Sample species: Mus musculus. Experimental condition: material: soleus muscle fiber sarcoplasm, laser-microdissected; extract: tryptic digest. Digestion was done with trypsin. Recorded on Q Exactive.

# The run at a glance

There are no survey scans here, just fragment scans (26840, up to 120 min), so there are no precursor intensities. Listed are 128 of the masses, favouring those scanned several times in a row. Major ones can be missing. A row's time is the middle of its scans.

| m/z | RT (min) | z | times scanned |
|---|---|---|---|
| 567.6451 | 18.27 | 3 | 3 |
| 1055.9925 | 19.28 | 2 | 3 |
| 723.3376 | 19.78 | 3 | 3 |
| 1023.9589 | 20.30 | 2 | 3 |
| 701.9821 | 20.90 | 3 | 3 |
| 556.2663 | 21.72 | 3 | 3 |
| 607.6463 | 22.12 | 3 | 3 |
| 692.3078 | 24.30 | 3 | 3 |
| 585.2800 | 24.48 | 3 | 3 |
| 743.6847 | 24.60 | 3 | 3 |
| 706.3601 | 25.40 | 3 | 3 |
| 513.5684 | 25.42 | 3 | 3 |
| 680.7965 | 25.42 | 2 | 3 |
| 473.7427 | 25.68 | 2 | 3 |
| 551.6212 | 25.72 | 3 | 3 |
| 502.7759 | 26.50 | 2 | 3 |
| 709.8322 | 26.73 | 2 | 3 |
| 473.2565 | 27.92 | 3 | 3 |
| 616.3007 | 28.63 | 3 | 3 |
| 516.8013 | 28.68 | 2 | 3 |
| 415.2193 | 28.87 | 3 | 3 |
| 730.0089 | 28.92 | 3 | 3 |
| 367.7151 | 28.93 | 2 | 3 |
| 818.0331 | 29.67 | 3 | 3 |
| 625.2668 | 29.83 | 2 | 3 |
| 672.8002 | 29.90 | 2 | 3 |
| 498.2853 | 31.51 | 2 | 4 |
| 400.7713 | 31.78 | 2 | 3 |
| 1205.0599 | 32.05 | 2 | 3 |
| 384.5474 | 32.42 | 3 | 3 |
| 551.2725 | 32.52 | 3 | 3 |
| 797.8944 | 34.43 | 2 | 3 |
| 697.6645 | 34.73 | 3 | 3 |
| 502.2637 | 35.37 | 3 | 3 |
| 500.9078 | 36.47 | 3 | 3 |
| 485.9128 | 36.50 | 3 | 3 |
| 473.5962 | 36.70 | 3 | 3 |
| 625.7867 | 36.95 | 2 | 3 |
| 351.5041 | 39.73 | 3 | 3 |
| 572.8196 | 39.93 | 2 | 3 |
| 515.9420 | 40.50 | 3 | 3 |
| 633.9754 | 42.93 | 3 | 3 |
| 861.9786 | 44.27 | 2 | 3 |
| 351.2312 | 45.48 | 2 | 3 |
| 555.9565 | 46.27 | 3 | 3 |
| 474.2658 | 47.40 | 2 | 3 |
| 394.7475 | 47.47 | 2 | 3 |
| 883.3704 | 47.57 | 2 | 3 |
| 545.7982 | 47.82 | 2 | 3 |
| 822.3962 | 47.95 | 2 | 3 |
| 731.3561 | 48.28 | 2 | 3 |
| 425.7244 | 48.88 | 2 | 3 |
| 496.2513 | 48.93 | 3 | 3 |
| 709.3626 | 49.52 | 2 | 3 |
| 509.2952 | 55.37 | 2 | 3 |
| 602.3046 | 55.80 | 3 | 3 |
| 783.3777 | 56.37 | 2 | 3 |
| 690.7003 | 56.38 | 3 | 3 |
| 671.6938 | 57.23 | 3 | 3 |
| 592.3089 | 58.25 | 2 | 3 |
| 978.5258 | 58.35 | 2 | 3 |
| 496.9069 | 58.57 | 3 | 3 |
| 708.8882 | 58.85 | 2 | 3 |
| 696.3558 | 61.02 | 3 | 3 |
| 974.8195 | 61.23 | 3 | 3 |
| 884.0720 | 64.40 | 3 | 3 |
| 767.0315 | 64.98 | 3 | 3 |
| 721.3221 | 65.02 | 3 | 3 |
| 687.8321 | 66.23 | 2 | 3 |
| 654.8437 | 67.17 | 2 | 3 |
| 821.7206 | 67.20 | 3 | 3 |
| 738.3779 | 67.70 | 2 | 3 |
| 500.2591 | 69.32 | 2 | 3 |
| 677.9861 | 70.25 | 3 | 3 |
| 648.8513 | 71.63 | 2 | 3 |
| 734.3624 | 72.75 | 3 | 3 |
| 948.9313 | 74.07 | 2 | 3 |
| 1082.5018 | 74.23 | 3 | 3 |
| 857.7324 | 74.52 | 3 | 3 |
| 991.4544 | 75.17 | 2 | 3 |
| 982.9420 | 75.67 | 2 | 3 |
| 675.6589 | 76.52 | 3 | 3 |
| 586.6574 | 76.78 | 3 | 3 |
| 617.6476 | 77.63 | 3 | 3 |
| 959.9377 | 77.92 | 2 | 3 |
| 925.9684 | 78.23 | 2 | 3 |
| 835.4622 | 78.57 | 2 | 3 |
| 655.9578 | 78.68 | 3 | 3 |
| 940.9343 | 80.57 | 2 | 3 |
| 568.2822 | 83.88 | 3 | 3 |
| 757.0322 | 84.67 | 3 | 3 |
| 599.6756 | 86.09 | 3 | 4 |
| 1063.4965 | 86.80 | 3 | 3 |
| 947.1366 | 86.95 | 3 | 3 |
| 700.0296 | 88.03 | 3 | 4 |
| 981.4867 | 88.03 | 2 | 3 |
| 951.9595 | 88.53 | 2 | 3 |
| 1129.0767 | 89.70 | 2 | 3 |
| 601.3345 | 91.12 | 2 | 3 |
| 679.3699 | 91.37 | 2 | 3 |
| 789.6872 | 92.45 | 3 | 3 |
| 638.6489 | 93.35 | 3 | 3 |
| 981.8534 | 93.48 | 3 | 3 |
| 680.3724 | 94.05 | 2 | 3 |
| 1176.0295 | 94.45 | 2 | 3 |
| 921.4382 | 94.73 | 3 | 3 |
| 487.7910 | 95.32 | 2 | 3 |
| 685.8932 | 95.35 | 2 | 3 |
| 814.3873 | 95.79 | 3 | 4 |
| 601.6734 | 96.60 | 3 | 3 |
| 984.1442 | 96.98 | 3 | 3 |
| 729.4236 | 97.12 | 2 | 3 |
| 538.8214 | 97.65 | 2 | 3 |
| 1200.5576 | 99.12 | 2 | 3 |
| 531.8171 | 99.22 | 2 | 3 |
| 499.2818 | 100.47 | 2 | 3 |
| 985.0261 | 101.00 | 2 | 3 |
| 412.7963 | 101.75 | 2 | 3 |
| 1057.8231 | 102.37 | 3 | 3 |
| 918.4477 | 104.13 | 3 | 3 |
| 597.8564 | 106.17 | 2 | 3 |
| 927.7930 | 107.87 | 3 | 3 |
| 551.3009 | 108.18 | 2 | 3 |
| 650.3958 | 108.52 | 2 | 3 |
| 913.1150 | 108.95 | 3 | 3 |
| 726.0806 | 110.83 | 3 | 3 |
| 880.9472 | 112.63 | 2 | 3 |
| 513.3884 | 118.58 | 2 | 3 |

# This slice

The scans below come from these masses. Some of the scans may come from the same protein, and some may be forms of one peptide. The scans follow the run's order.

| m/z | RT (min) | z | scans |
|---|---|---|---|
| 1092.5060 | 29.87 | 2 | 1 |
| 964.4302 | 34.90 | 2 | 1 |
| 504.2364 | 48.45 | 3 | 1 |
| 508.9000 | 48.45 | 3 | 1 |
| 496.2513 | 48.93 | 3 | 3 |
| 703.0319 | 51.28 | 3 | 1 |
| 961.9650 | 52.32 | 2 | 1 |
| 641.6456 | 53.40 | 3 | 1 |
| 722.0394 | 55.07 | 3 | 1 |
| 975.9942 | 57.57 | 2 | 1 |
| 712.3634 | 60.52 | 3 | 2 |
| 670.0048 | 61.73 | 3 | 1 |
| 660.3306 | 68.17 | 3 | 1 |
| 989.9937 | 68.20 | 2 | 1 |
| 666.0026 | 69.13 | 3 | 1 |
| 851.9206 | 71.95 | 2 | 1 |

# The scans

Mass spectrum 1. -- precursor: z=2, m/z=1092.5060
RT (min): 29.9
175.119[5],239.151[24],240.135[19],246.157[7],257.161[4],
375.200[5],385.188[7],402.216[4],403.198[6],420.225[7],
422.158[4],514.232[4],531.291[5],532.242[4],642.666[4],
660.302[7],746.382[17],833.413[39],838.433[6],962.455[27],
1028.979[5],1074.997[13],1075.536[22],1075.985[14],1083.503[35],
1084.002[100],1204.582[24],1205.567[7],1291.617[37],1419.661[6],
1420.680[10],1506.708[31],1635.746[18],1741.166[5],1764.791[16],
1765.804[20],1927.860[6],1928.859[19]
Labelled peaks: y1 175.119, b2-H2O 239.151, b2-NH3 240.135, y2 246.157, b2 257.161, y3 375.200, b3-H2O 402.216, b3-NH3 403.198, b3 420.225, YEE internal 422.158, y4 531.291, b4-NH3 532.242, b5-H2O 660.302, y6 746.382, y7 833.413, y8 962.455, y9 1075.536, p-H2O++ 1083.503, p-NH3++ 1084.002, y10 1204.582, y11 1291.617, y12 1419.661, y13 1506.708, y14 1635.746, y15 1764.791, y15 isotope 1765.804, y16 1927.860
What it could be:
1. QKYEESQSELESSQK(fo)EAR [0.90]
From: Myosin-7 (Myh7, Q91Z83) (or a close relative)

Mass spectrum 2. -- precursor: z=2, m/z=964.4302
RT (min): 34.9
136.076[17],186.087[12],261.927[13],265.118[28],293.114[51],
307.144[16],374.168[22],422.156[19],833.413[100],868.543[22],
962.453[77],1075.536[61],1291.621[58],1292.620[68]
Labelled peaks: Y immonium 136.076, a2 265.118, b2 293.114, b3 422.156, y7 833.413, y8 962.453, y9 1075.536, y11 1291.621, y11 isotope 1292.620
What it could be:
1. YEESQSELESSQK(fo)EAR [0.35]
From: Myosin-7 (Myh7, Q91Z83) (or a close relative), if the peptide is right

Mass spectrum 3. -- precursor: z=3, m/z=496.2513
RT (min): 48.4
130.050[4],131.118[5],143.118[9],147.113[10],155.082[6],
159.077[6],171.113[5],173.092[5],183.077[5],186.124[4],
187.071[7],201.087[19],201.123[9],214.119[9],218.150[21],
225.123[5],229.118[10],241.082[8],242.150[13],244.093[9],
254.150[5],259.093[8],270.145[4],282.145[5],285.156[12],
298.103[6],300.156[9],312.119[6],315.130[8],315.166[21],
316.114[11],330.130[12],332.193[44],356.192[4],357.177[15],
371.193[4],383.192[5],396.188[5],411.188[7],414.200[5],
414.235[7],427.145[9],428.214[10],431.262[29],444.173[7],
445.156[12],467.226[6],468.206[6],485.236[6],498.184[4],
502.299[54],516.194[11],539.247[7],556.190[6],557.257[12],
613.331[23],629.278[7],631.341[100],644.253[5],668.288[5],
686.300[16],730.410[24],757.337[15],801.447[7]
Labelled peaks: AV-CO internal 143.118, y1 147.113, DA-CO internal 159.077, AV internal 171.113, AE-CO internal 173.092, AE-H2O internal 183.077, VN-CO internal 186.124, DA internal 187.071, AE internal 201.087, y2-NH3 201.123, VN internal 214.119, y2 218.150, b2-NH3 225.123, VE internal 229.118, EE-H2O internal 241.082, b2 242.150, QD internal 244.093, EE internal 259.093, EAV-H2O internal 282.145, AVN internal 285.156, DAE-H2O internal 298.103, EAV internal 300.156, AEE-H2O internal 312.119, QDA internal 315.130, y3-NH3 315.166, DAE internal 316.114, AEE internal 330.130, y3 332.193, AVNA internal 356.192, b3 357.177, AVEA internal 371.193, b4-NH3 411.188, EAVN internal 414.200, y4-NH3 414.235, b4 428.214, y4 431.262, QDAE internal 444.173, DAEE internal 445.156, y5 502.299, b5-H2O 539.247, b5 557.257, y6-H2O 613.331, y6 631.341, b6-H2O 668.288, b6 686.300, y7 730.410, b7 757.337, y8 801.447
What it could be:
1. LQDAEEAVEAVNAK [0.99]
From: Myosin-7 (Myh7, Q91Z83) (or a close relative)

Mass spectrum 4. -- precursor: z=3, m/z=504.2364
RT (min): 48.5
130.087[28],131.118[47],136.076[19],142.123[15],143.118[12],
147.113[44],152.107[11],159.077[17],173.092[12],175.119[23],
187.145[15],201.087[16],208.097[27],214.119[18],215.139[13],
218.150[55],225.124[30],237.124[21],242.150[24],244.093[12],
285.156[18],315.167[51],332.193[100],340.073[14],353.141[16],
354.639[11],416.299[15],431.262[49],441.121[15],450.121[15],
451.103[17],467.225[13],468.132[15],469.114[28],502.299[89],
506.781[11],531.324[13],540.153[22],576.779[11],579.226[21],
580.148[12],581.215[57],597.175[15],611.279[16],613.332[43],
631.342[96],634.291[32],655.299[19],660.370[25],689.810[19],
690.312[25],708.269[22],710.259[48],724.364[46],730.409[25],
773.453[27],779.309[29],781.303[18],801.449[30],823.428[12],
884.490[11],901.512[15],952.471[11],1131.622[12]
Compared with scan 3, the neutral mass is about 23.96 Da heavier. Shared peaks include scan 3's y1, y2, y3, y4, y5, y6, y7 and y8. Shifted by that mass: that scan's b5 to 581.215, b6 to 710.259, b7 to 781.303.
Labelled peaks: y1-NH3 130.087, y1 147.113, EA-CO internal 173.092, EA internal 201.087, VN internal 214.119, y2 218.150, b2-NH3 225.124, b2 242.150, QD internal 244.093, AVN internal 285.156, y3-NH3 315.167, y3 332.193, DAE(al) internal 340.073, y4 431.262, QDAE(al) internal 468.132, DAE(al)E internal 469.114, y5 502.299, b5 581.215, y6-H2O 613.332, y6 631.342, y13-H2O++ 690.312, b6 710.259, y7 730.409, b7 781.303, y8 801.449
What it could be:
1. LQDAEEAVEAVNAK plus an aluminium ion in place of three protons (+23.958 Da), site not determined [0.90]
From: Myosin-7 (Myh7, Q91Z83) (or a close relative)

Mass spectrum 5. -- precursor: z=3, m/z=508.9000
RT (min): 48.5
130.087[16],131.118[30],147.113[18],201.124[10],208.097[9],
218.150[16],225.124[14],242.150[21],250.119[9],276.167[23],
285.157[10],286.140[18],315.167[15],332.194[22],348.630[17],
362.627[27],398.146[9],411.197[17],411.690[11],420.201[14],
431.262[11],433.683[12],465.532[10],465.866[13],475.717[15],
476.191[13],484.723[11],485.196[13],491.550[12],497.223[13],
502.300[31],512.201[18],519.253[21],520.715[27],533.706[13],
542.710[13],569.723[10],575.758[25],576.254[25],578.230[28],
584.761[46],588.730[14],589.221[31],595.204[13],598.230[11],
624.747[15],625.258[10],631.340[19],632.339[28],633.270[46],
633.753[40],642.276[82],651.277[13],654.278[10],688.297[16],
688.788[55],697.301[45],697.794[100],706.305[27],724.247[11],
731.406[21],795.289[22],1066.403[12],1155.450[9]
Compared with scan 3, this peptide measures about 37.95 Da heavier. The peaks in common include that scan's b2, y1, y2, y3, y4, y5 and y6. Moved by the same mass: scan 3's b5 to 595.204, b6 to 724.247, b7 to 795.289.
Labelled peaks: y1-NH3 130.087, y1 147.113, y2-NH3 201.124, y2 218.150, b2-NH3 225.124, b2 242.150, AVN internal 285.157, y3-NH3 315.167, y3 332.194, y4 431.262, y5 502.300, y11-H2O++ 575.758, y11-NH3++ 576.254, y11++ 584.761, b5 595.204, y6 631.340, y12-H2O++ 633.270, y12++ 642.276, y13-H2O++ 697.301, y13-NH3++ 697.794, y13++ 706.305, b6 724.247, b7 795.289
What it could be:
1. LQDAEEAVEAVNAK and a calcium ion in place of two protons (+37.947 Da), position not fixed by the fragments [0.90]
From: Myosin-7 (Myh7, Q91Z83) (or a close relative)

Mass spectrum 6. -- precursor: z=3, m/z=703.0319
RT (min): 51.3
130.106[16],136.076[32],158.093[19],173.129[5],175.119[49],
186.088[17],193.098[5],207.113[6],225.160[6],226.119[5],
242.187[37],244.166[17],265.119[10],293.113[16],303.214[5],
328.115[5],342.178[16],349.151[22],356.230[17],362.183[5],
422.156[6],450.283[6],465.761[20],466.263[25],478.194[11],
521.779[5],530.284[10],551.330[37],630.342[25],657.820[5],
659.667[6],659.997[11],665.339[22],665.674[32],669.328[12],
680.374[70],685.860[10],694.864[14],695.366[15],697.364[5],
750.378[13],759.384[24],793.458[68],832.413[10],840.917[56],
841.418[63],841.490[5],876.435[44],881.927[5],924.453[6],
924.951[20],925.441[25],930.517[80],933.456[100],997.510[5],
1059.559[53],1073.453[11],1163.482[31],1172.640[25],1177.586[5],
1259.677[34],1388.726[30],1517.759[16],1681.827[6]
Labelled peaks: Y immonium 136.076, y1-NH3 158.093, y1 175.119, NA internal 186.088, b2-NH3 225.160, b2 242.187, YE-CO internal 265.119, YE internal 293.113, y2 303.214, NAY internal 349.151, b3 356.230, YEE internal 422.156, y3 450.283, y7++ 465.761, NAYE internal 478.194, y8++ 530.284, y4 551.330, y10++ 630.342, b11++ 657.820, y16+++ 665.339, y16+++ isotope 665.674, y5 680.374, y11-H2O++ 685.860, y11++ 694.864, y11++ isotope 695.366, p-NH3+++ 697.364, y12-H2O++ 750.378, y12++ 759.384, y6 793.458, y13++ 840.917, y13++ isotope 841.418, y14++ 876.435, y15-H2O++ 924.453, y15-NH3++ 924.951, y7 930.517, y15++ 933.456, y16++ 997.510, y8 1059.559, y9 1172.640, b10 1177.586, y10 1259.677, y11 1388.726, y12 1517.759
What it could be:
1. LKNAYEESLEHLETFKR [0.99]
From: Myosin-7 (Myh7, Q91Z83) (or a close relative)

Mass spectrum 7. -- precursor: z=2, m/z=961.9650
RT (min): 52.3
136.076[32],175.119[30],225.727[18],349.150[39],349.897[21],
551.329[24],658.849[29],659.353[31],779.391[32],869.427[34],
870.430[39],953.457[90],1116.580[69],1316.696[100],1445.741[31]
Labelled peaks: Y immonium 136.076, y1 175.119, b3 349.150, y4 551.329, y10++ 658.849, y10++ isotope 659.353, y13++ 869.427, p-NH3++ 953.457, y8 1116.580, y10 1316.696, y11 1445.741
What it could be:
1. NAYEESLEH(cam)LETFKR [0.50]
2. NAYEESLEHLE(cam)TFKR [0.10]
3. NAYEESLE(cam)HLETFKR [0.10]
From: Myosin-7 (Myh7, Q91Z83) (or a close relative), if the peptide is right

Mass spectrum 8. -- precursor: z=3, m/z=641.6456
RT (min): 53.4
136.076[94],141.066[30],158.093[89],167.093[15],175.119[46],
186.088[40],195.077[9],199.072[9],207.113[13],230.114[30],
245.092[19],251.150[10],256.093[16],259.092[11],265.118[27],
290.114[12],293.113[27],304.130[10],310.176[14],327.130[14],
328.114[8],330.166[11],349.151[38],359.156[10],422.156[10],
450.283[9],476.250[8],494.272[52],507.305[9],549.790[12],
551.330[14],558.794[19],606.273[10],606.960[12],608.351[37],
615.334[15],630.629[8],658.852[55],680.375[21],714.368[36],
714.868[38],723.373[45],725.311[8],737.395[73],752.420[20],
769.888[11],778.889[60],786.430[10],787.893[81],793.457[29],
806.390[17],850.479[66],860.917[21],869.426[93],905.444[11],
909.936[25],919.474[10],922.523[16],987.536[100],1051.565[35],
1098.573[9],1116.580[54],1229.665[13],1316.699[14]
Labelled peaks: Y immonium 136.076, a2 158.093, y1 175.119, b2 186.088, HL internal 251.150, EE internal 259.092, YE-CO internal 265.118, YE internal 293.113, ESL internal 330.166, b3 349.151, YEE internal 422.156, y7++ 494.272, y3 507.305, y8-H2O++ 549.790, y8++ 558.794, y4 608.351, y9++ 615.334, y10++ 658.852, y11-H2O++ 714.368, y11-H2O++ isotope 714.868, y11++ 723.373, y5 737.395, y12-H2O++ 778.889, y12++ 787.893, y6 850.479, y13-NH3++ 860.917, y13++ 869.426, y7 987.536, y8-H2O 1098.573, y8 1116.580, y9 1229.665, y10 1316.699
What it could be:
1. NAYEESLEHLETFK(cam)R [0.30]
2. NAYEESLEH(cam)LETFKR [0.25]
3. NAYEESLEHLE(cam)TFKR [0.15]
From: Myosin-7 (Myh7, Q91Z83) (or a close relative), if the peptide is right

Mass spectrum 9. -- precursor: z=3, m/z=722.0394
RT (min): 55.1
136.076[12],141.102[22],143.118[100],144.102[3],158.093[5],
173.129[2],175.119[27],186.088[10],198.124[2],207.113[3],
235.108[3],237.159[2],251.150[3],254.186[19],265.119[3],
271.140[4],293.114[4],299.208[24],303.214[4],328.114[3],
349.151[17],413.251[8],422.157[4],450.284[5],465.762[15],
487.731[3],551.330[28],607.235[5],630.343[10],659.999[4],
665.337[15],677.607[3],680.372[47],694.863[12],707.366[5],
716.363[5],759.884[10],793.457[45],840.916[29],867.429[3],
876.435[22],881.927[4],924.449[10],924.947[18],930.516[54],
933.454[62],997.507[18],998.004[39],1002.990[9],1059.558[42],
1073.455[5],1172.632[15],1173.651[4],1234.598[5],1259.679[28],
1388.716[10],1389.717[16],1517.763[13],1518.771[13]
Compared with scan 6, this peptide measures about 57.02 Da heavier. Recurring here: that scan's y11, y11++, y12, y13++, y14++, y15++, y16++ and y16+++. Shifted by that mass: scan 6's b2 to 299.208, b3 to 413.251, b10 to 1234.598.
Labelled peaks: Y immonium 136.076, b2-H2O++ 141.102, a1 143.118, y1-NH3 158.093, y1 175.119, NA internal 186.088, b3-H2O++ 198.124, AY-CO internal 207.113, AY internal 235.108, HL internal 251.150, YE-CO internal 265.119, YE internal 293.114, b2 299.208, y2 303.214, NAY internal 349.151, b3 413.251, YEE internal 422.157, y3 450.284, y7++ 465.762, b8-H2O++ 487.731, y4 551.330, y10++ 630.343, y16+++ 665.337, y5 680.372, y11++ 694.863, p-NH3+++ 716.363, y6 793.457, y13++ 840.916, y14-H2O++ 867.429, y14++ 876.435, y15-H2O++ 924.449, y15-NH3++ 924.947, y7 930.516, y15++ 933.454, y16++ 997.507, y16++ isotope 998.004, y8 1059.558, b10 1234.598, y10 1259.679, y11 1388.716, y11 isotope 1389.717, y12 1517.763, y12 isotope 1518.771
What it could be:
1. (cam)-LKNAYEESLEHLETFKR [0.85]
From: Myosin-7 (Myh7, Q91Z83) (or a close relative)

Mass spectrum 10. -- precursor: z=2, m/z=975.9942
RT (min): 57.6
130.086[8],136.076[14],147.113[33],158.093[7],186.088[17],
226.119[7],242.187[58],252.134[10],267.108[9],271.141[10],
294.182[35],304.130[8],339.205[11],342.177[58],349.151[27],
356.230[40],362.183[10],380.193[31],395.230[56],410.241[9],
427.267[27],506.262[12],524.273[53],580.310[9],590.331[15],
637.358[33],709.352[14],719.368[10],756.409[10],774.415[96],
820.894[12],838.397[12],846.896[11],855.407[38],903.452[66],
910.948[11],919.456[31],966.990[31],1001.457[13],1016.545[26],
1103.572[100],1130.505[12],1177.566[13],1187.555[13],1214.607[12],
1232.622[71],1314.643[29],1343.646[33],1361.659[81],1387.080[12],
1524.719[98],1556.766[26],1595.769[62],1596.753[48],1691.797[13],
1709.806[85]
Compared with scan 6, this peptide measures about 156.10 Da lighter. The peaks in common include that scan's b2, b3 and b10. Shifted by that mass: that scan's y2 to 147.113 (y1 here), y3 to 294.182 (y2 here), y4 to 395.230 (y3 here), y5 to 524.273 (y4 here), y6 to 637.358 (y5 here).
Labelled peaks: y1-NH3 130.086, Y immonium 136.076, y1 147.113, NA-CO internal 158.093, NA internal 186.088, b2 242.187, EH internal 267.108, y2 294.182, b3-NH3 339.205, NAY internal 349.151, b3 356.230, LEH-H2O internal 362.183, LEH internal 380.193, y3 395.230, b4-NH3 410.241, b4 427.267, y4-H2O 506.262, y4 524.273, b5 590.331, y5 637.358, b6 719.368, y6-H2O 756.409, y6 774.415, b14-NH3++ 820.894, y14-NH3++ 846.896, y14++ 855.407, y7 903.452, y15-NH3++ 910.948, y15++ 919.456, p-H2O++ 966.990, y8 1016.545, y9 1103.572, b10 1177.566, y10-H2O 1214.607, y10 1232.622, b11 1314.643, y11-H2O 1343.646, y11 1361.659, y12 1524.719, b13 1556.766, y13 1595.769, y14-H2O 1691.797, y14 1709.806
What it could be:
1. LKNAYEESLEHLETFK [0.99]
From: Myosin-7 (Myh7, Q91Z83) (or a close relative)

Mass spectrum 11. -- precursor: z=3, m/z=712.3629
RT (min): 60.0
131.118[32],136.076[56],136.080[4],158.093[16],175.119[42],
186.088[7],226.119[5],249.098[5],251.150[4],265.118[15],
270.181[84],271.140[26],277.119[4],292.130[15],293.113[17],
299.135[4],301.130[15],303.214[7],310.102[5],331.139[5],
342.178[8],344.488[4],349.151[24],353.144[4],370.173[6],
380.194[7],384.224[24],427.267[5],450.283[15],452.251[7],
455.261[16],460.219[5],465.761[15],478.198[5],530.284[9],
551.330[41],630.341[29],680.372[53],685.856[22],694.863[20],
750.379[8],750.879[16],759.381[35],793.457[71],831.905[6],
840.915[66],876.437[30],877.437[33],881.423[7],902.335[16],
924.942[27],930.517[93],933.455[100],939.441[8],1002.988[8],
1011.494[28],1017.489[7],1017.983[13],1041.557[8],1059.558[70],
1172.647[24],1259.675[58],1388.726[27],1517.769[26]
Against scan 6, this peptide measures about 27.99 Da heavier. Recurring here: that scan's y10++, y11, y11++, y12, y12++, y13++, y14++ and y15++. Shifted by that mass, divided by the ion's charge: scan 6's b2 to 270.181, b3 to 384.224, y16++ to 1011.494.
Labelled peaks: Y immonium 136.076, y1-NH3 158.093, y1 175.119, NA internal 186.088, HL internal 251.150, YE-CO internal 265.118, b2 270.181, K(fo)N internal 271.140, YE internal 293.113, y2 303.214, K(fo)NA internal 342.178, NAY internal 349.151, LEH internal 380.194, b3 384.224, a4 427.267, y3 450.283, b4 455.261, y7++ 465.761, y8++ 530.284, y4 551.330, y10++ 630.341, y5 680.372, y11-H2O++ 685.856, y11++ 694.863, y12-H2O++ 750.379, y12++ 759.381, y6 793.457, y13-H2O++ 831.905, y13++ 840.915, y14++ 876.437, y15-NH3++ 924.942, y7 930.517, y15++ 933.455, y16-NH3++ 1002.988, y16++ 1011.494, y8-H2O 1041.557, y8 1059.558, y9 1172.647, y10 1259.675, y11 1388.726, y12 1517.769
What it could be:
1. LK(fo)NAYEESLEHLETFKR [0.90]
From: Myosin-7 (Myh7, Q91Z83) (or a close relative)

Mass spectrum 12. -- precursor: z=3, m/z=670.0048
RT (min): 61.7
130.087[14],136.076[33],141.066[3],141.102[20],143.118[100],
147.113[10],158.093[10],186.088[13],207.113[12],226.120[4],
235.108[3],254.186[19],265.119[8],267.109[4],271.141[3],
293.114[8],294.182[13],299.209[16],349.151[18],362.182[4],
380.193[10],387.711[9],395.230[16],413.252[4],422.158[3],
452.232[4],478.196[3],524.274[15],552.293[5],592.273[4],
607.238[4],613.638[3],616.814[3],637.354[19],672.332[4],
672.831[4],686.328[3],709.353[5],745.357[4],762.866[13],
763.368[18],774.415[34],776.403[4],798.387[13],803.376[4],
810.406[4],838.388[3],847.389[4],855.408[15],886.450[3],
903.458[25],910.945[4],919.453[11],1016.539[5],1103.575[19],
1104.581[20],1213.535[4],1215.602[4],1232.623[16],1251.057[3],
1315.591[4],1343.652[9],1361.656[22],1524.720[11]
Compared with scan 10, this peptide measures about 57.02 Da heavier. Recurring here: scan 10's y7, y8, y9, y10, y11, y12, y14++ and y15++. Shifted by that mass: that scan's b2 to 299.209, b3 to 413.252, b6 to 776.403.
Labelled peaks: y1-NH3 130.087, Y immonium 136.076, b2-H2O++ 141.102, a1 143.118, y1 147.113, NA-CO internal 158.093, NA internal 186.088, AY-CO internal 207.113, AY internal 235.108, YE-CO internal 265.119, EH internal 267.109, YE internal 293.114, y2 294.182, b2 299.209, NAY internal 349.151, b6-NH3++ 380.193, y6++ 387.711, y3 395.230, b3 413.252, YEE internal 422.158, y7++ 452.232, NAYE internal 478.196, y4 524.274, y9++ 552.293, y10++ 616.814, y5 637.354, y11-H2O++ 672.332, y11-NH3++ 672.831, b11++ 686.328, y12++ 762.866, y12++ isotope 763.368, y6 774.415, b6 776.403, y13++ 798.387, y14++ 855.408, y7 903.458, y15-NH3++ 910.945, y15++ 919.453, y8 1016.539, y9 1103.575, y9 isotope 1104.581, y10-NH3 1215.602, y10 1232.623, y11-H2O 1343.652, y11 1361.656, y12 1524.720
What it could be:
1. (cam)-LKNAYEESLEHLETFK [0.85]
From: Myosin-7 (Myh7, Q91Z83) (or a close relative)

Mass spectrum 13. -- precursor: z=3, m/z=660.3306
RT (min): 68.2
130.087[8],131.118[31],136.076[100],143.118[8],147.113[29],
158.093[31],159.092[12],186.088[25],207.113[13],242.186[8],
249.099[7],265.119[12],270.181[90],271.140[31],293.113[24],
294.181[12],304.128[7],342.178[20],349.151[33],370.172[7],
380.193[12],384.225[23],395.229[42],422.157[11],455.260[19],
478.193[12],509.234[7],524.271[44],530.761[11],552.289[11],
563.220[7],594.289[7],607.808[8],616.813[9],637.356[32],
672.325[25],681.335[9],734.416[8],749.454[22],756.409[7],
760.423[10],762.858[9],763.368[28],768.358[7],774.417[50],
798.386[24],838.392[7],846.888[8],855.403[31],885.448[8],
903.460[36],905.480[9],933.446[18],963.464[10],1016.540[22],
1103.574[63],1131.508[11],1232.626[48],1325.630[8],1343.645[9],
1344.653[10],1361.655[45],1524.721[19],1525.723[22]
Against scan 10, this peptide measures about 28.00 Da heavier. Shared peaks include that scan's y6, y7, y8, y9, y10, y11, y12 and y14++. Moved by the same mass, divided by the ion's charge: scan 10's b2 to 270.181, b3 to 384.225, b4 to 455.260, y15++ to 933.446.
Labelled peaks: y1-NH3 130.087, Y immonium 136.076, y1 147.113, NA-CO internal 158.093, NA internal 186.088, a2 242.186, YE-CO internal 265.119, b2 270.181, K(fo)N internal 271.140, YE internal 293.113, y2 294.181, K(fo)NA internal 342.178, NAY internal 349.151, LEH internal 380.193, b3 384.225, y3 395.229, YEE internal 422.157, b4 455.260, NAYE internal 478.193, EHLE internal 509.234, y4 524.271, y9++ 552.289, b10-H2O++ 594.289, y10-H2O++ 607.808, y10++ 616.813, y5 637.356, y11-H2O++ 672.325, y11++ 681.335, y6-H2O 756.409, y12++ 762.858, y6 774.417, y13++ 798.386, y14-NH3++ 846.888, y14++ 855.403, y7-H2O 885.448, y7 903.460, y15++ 933.446, y8 1016.540, y9 1103.574, y10 1232.626, y11-H2O 1343.645, y11-H2O isotope 1344.653, y11 1361.655, y12 1524.721, y12 isotope 1525.723
What it could be:
1. LK(fo)NAYEESLEHLETFK [0.90]
From: Myosin-7 (Myh7, Q91Z83) (or a close relative)

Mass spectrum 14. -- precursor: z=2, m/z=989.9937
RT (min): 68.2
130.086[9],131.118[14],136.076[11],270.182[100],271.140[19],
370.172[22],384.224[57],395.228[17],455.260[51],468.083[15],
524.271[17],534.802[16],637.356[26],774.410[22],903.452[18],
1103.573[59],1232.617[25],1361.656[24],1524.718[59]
The same neutral mass as scan 13, at another charge and at about the same time. Shared peaks include scan 13's y4, y5, y6, y7, y9, y10, y11 and y12.
Labelled peaks: y1-NH3 130.086, Y immonium 136.076, b2 270.182, K(fo)N internal 271.140, b3 384.224, y3 395.228, b4 455.260, y4 524.271, y5 637.356, y6 774.410, y7 903.452, y9 1103.573, y10 1232.617, y11 1361.656, y12 1524.718
What it could be:
1. LK(fo)NAYEESLEHLETFK [0.80]
2. (fo)-LKNAYEESLEHLETFK [0.10]
From: Myosin-7 (Myh7, Q91Z83) (or a close relative)

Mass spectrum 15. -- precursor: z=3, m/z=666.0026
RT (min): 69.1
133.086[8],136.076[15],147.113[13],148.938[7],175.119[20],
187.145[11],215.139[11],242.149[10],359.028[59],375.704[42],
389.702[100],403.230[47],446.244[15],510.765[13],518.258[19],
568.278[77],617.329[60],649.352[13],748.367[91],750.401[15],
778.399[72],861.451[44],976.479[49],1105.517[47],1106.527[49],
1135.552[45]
Labelled peaks: y1 175.119, LQ internal 242.149, b6++ 389.702, y3 403.230, b7++ 446.244, b8++ 510.765, y4 518.258, b9++ 568.278, y5 617.329, b5 649.352, y6 748.367, a6 750.401, b6 778.399, y7 861.451, y8 976.479, y9 1105.517, y9 isotope 1106.527, b9 1135.552
What it could be:
1. HRLQNEIEDLMVDVER [0.99]
From: Myosin-7 (Myh7, Q91Z83) (or a close relative)

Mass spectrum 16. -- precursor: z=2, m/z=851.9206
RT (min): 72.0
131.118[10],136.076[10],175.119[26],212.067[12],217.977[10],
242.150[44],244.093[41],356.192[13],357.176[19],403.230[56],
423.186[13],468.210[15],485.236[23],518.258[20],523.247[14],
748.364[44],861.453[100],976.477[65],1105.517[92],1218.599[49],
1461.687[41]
Against scan 15, the neutral mass is about 293.16 Da lighter. Recurring here: that scan's y1, y3, y4, y6, y7, y8 and y9. Moved by the same mass: scan 15's b5 to 356.192 (b3 here), b6 to 485.236 (b4 here).
Labelled peaks: y1 175.119, b2 242.150, NE internal 244.093, b3 356.192, NEI internal 357.176, y3 403.230, b4-NH3 468.210, b4 485.236, y4 518.258, y6 748.364, y7 861.453, y8 976.477, y9 1105.517, y10 1218.599, y12 1461.687
What it could be:
1. LQNEIEDLMVDVER [0.99]
From: Myosin-7 (Myh7, Q91Z83) (or a close relative)

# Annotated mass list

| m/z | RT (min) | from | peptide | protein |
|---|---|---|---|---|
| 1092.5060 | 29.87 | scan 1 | QKYEESQSELESSQK(fo)EAR | Myh7 (or a close relative) |
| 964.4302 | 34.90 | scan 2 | YEESQSELESSQK(fo)EAR (only a guess) | Myh7 (or a close relative), if the peptide is right |
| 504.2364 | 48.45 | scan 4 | LQDAEEAVEAVNAK plus an aluminium ion in place of three protons (+23.958 Da), site not determined | Myh7 (or a close relative) |
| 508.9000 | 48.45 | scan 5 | LQDAEEAVEAVNAK + a calcium ion in place of two protons (+37.947 Da) (site open) | Myh7 (or a close relative) |
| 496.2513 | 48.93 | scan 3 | LQDAEEAVEAVNAK | Myh7 (or a close relative) |
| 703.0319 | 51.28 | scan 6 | LKNAYEESLEHLETFKR | Myh7 (or a close relative) |
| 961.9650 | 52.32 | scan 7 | NAYEESLEH(cam)LETFKR (uncertain) | Myh7 (or a close relative), if the peptide is right |
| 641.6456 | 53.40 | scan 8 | NAYEESLEHLETFK(cam)R (only a guess) | Myh7 (or a close relative), if the peptide is right |
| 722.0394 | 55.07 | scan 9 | (cam)-LKNAYEESLEHLETFKR | Myh7 (or a close relative) |
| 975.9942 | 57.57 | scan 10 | LKNAYEESLEHLETFK | Myh7 (or a close relative) |
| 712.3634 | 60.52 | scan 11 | LK(fo)NAYEESLEHLETFKR | Myh7 (or a close relative) |
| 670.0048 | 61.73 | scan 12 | (cam)-LKNAYEESLEHLETFK | Myh7 (or a close relative) |
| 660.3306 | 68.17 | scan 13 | LK(fo)NAYEESLEHLETFK | Myh7 (or a close relative) |
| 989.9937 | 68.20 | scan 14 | LK(fo)NAYEESLEHLETFK (site uncertain) | Myh7 (or a close relative) |
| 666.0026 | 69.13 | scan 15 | HRLQNEIEDLMVDVER | Myh7 (or a close relative) |
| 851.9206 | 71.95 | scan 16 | LQNEIEDLMVDVER | Myh7 (or a close relative) |

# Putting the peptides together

- Scans 1, 3, 4, 5, 6, 9, 10, 11, 12, 13, 14, 15 and 16: 6 peptides of Myosin-7 (Myh7, Q91Z83). These scans cover residues 1397-1410, 1419-1434, 1458-1475 and 1484-1500 of its 1935 residues. Each could also come from a close relative. Scans 2, 7 and 8 may belong here too.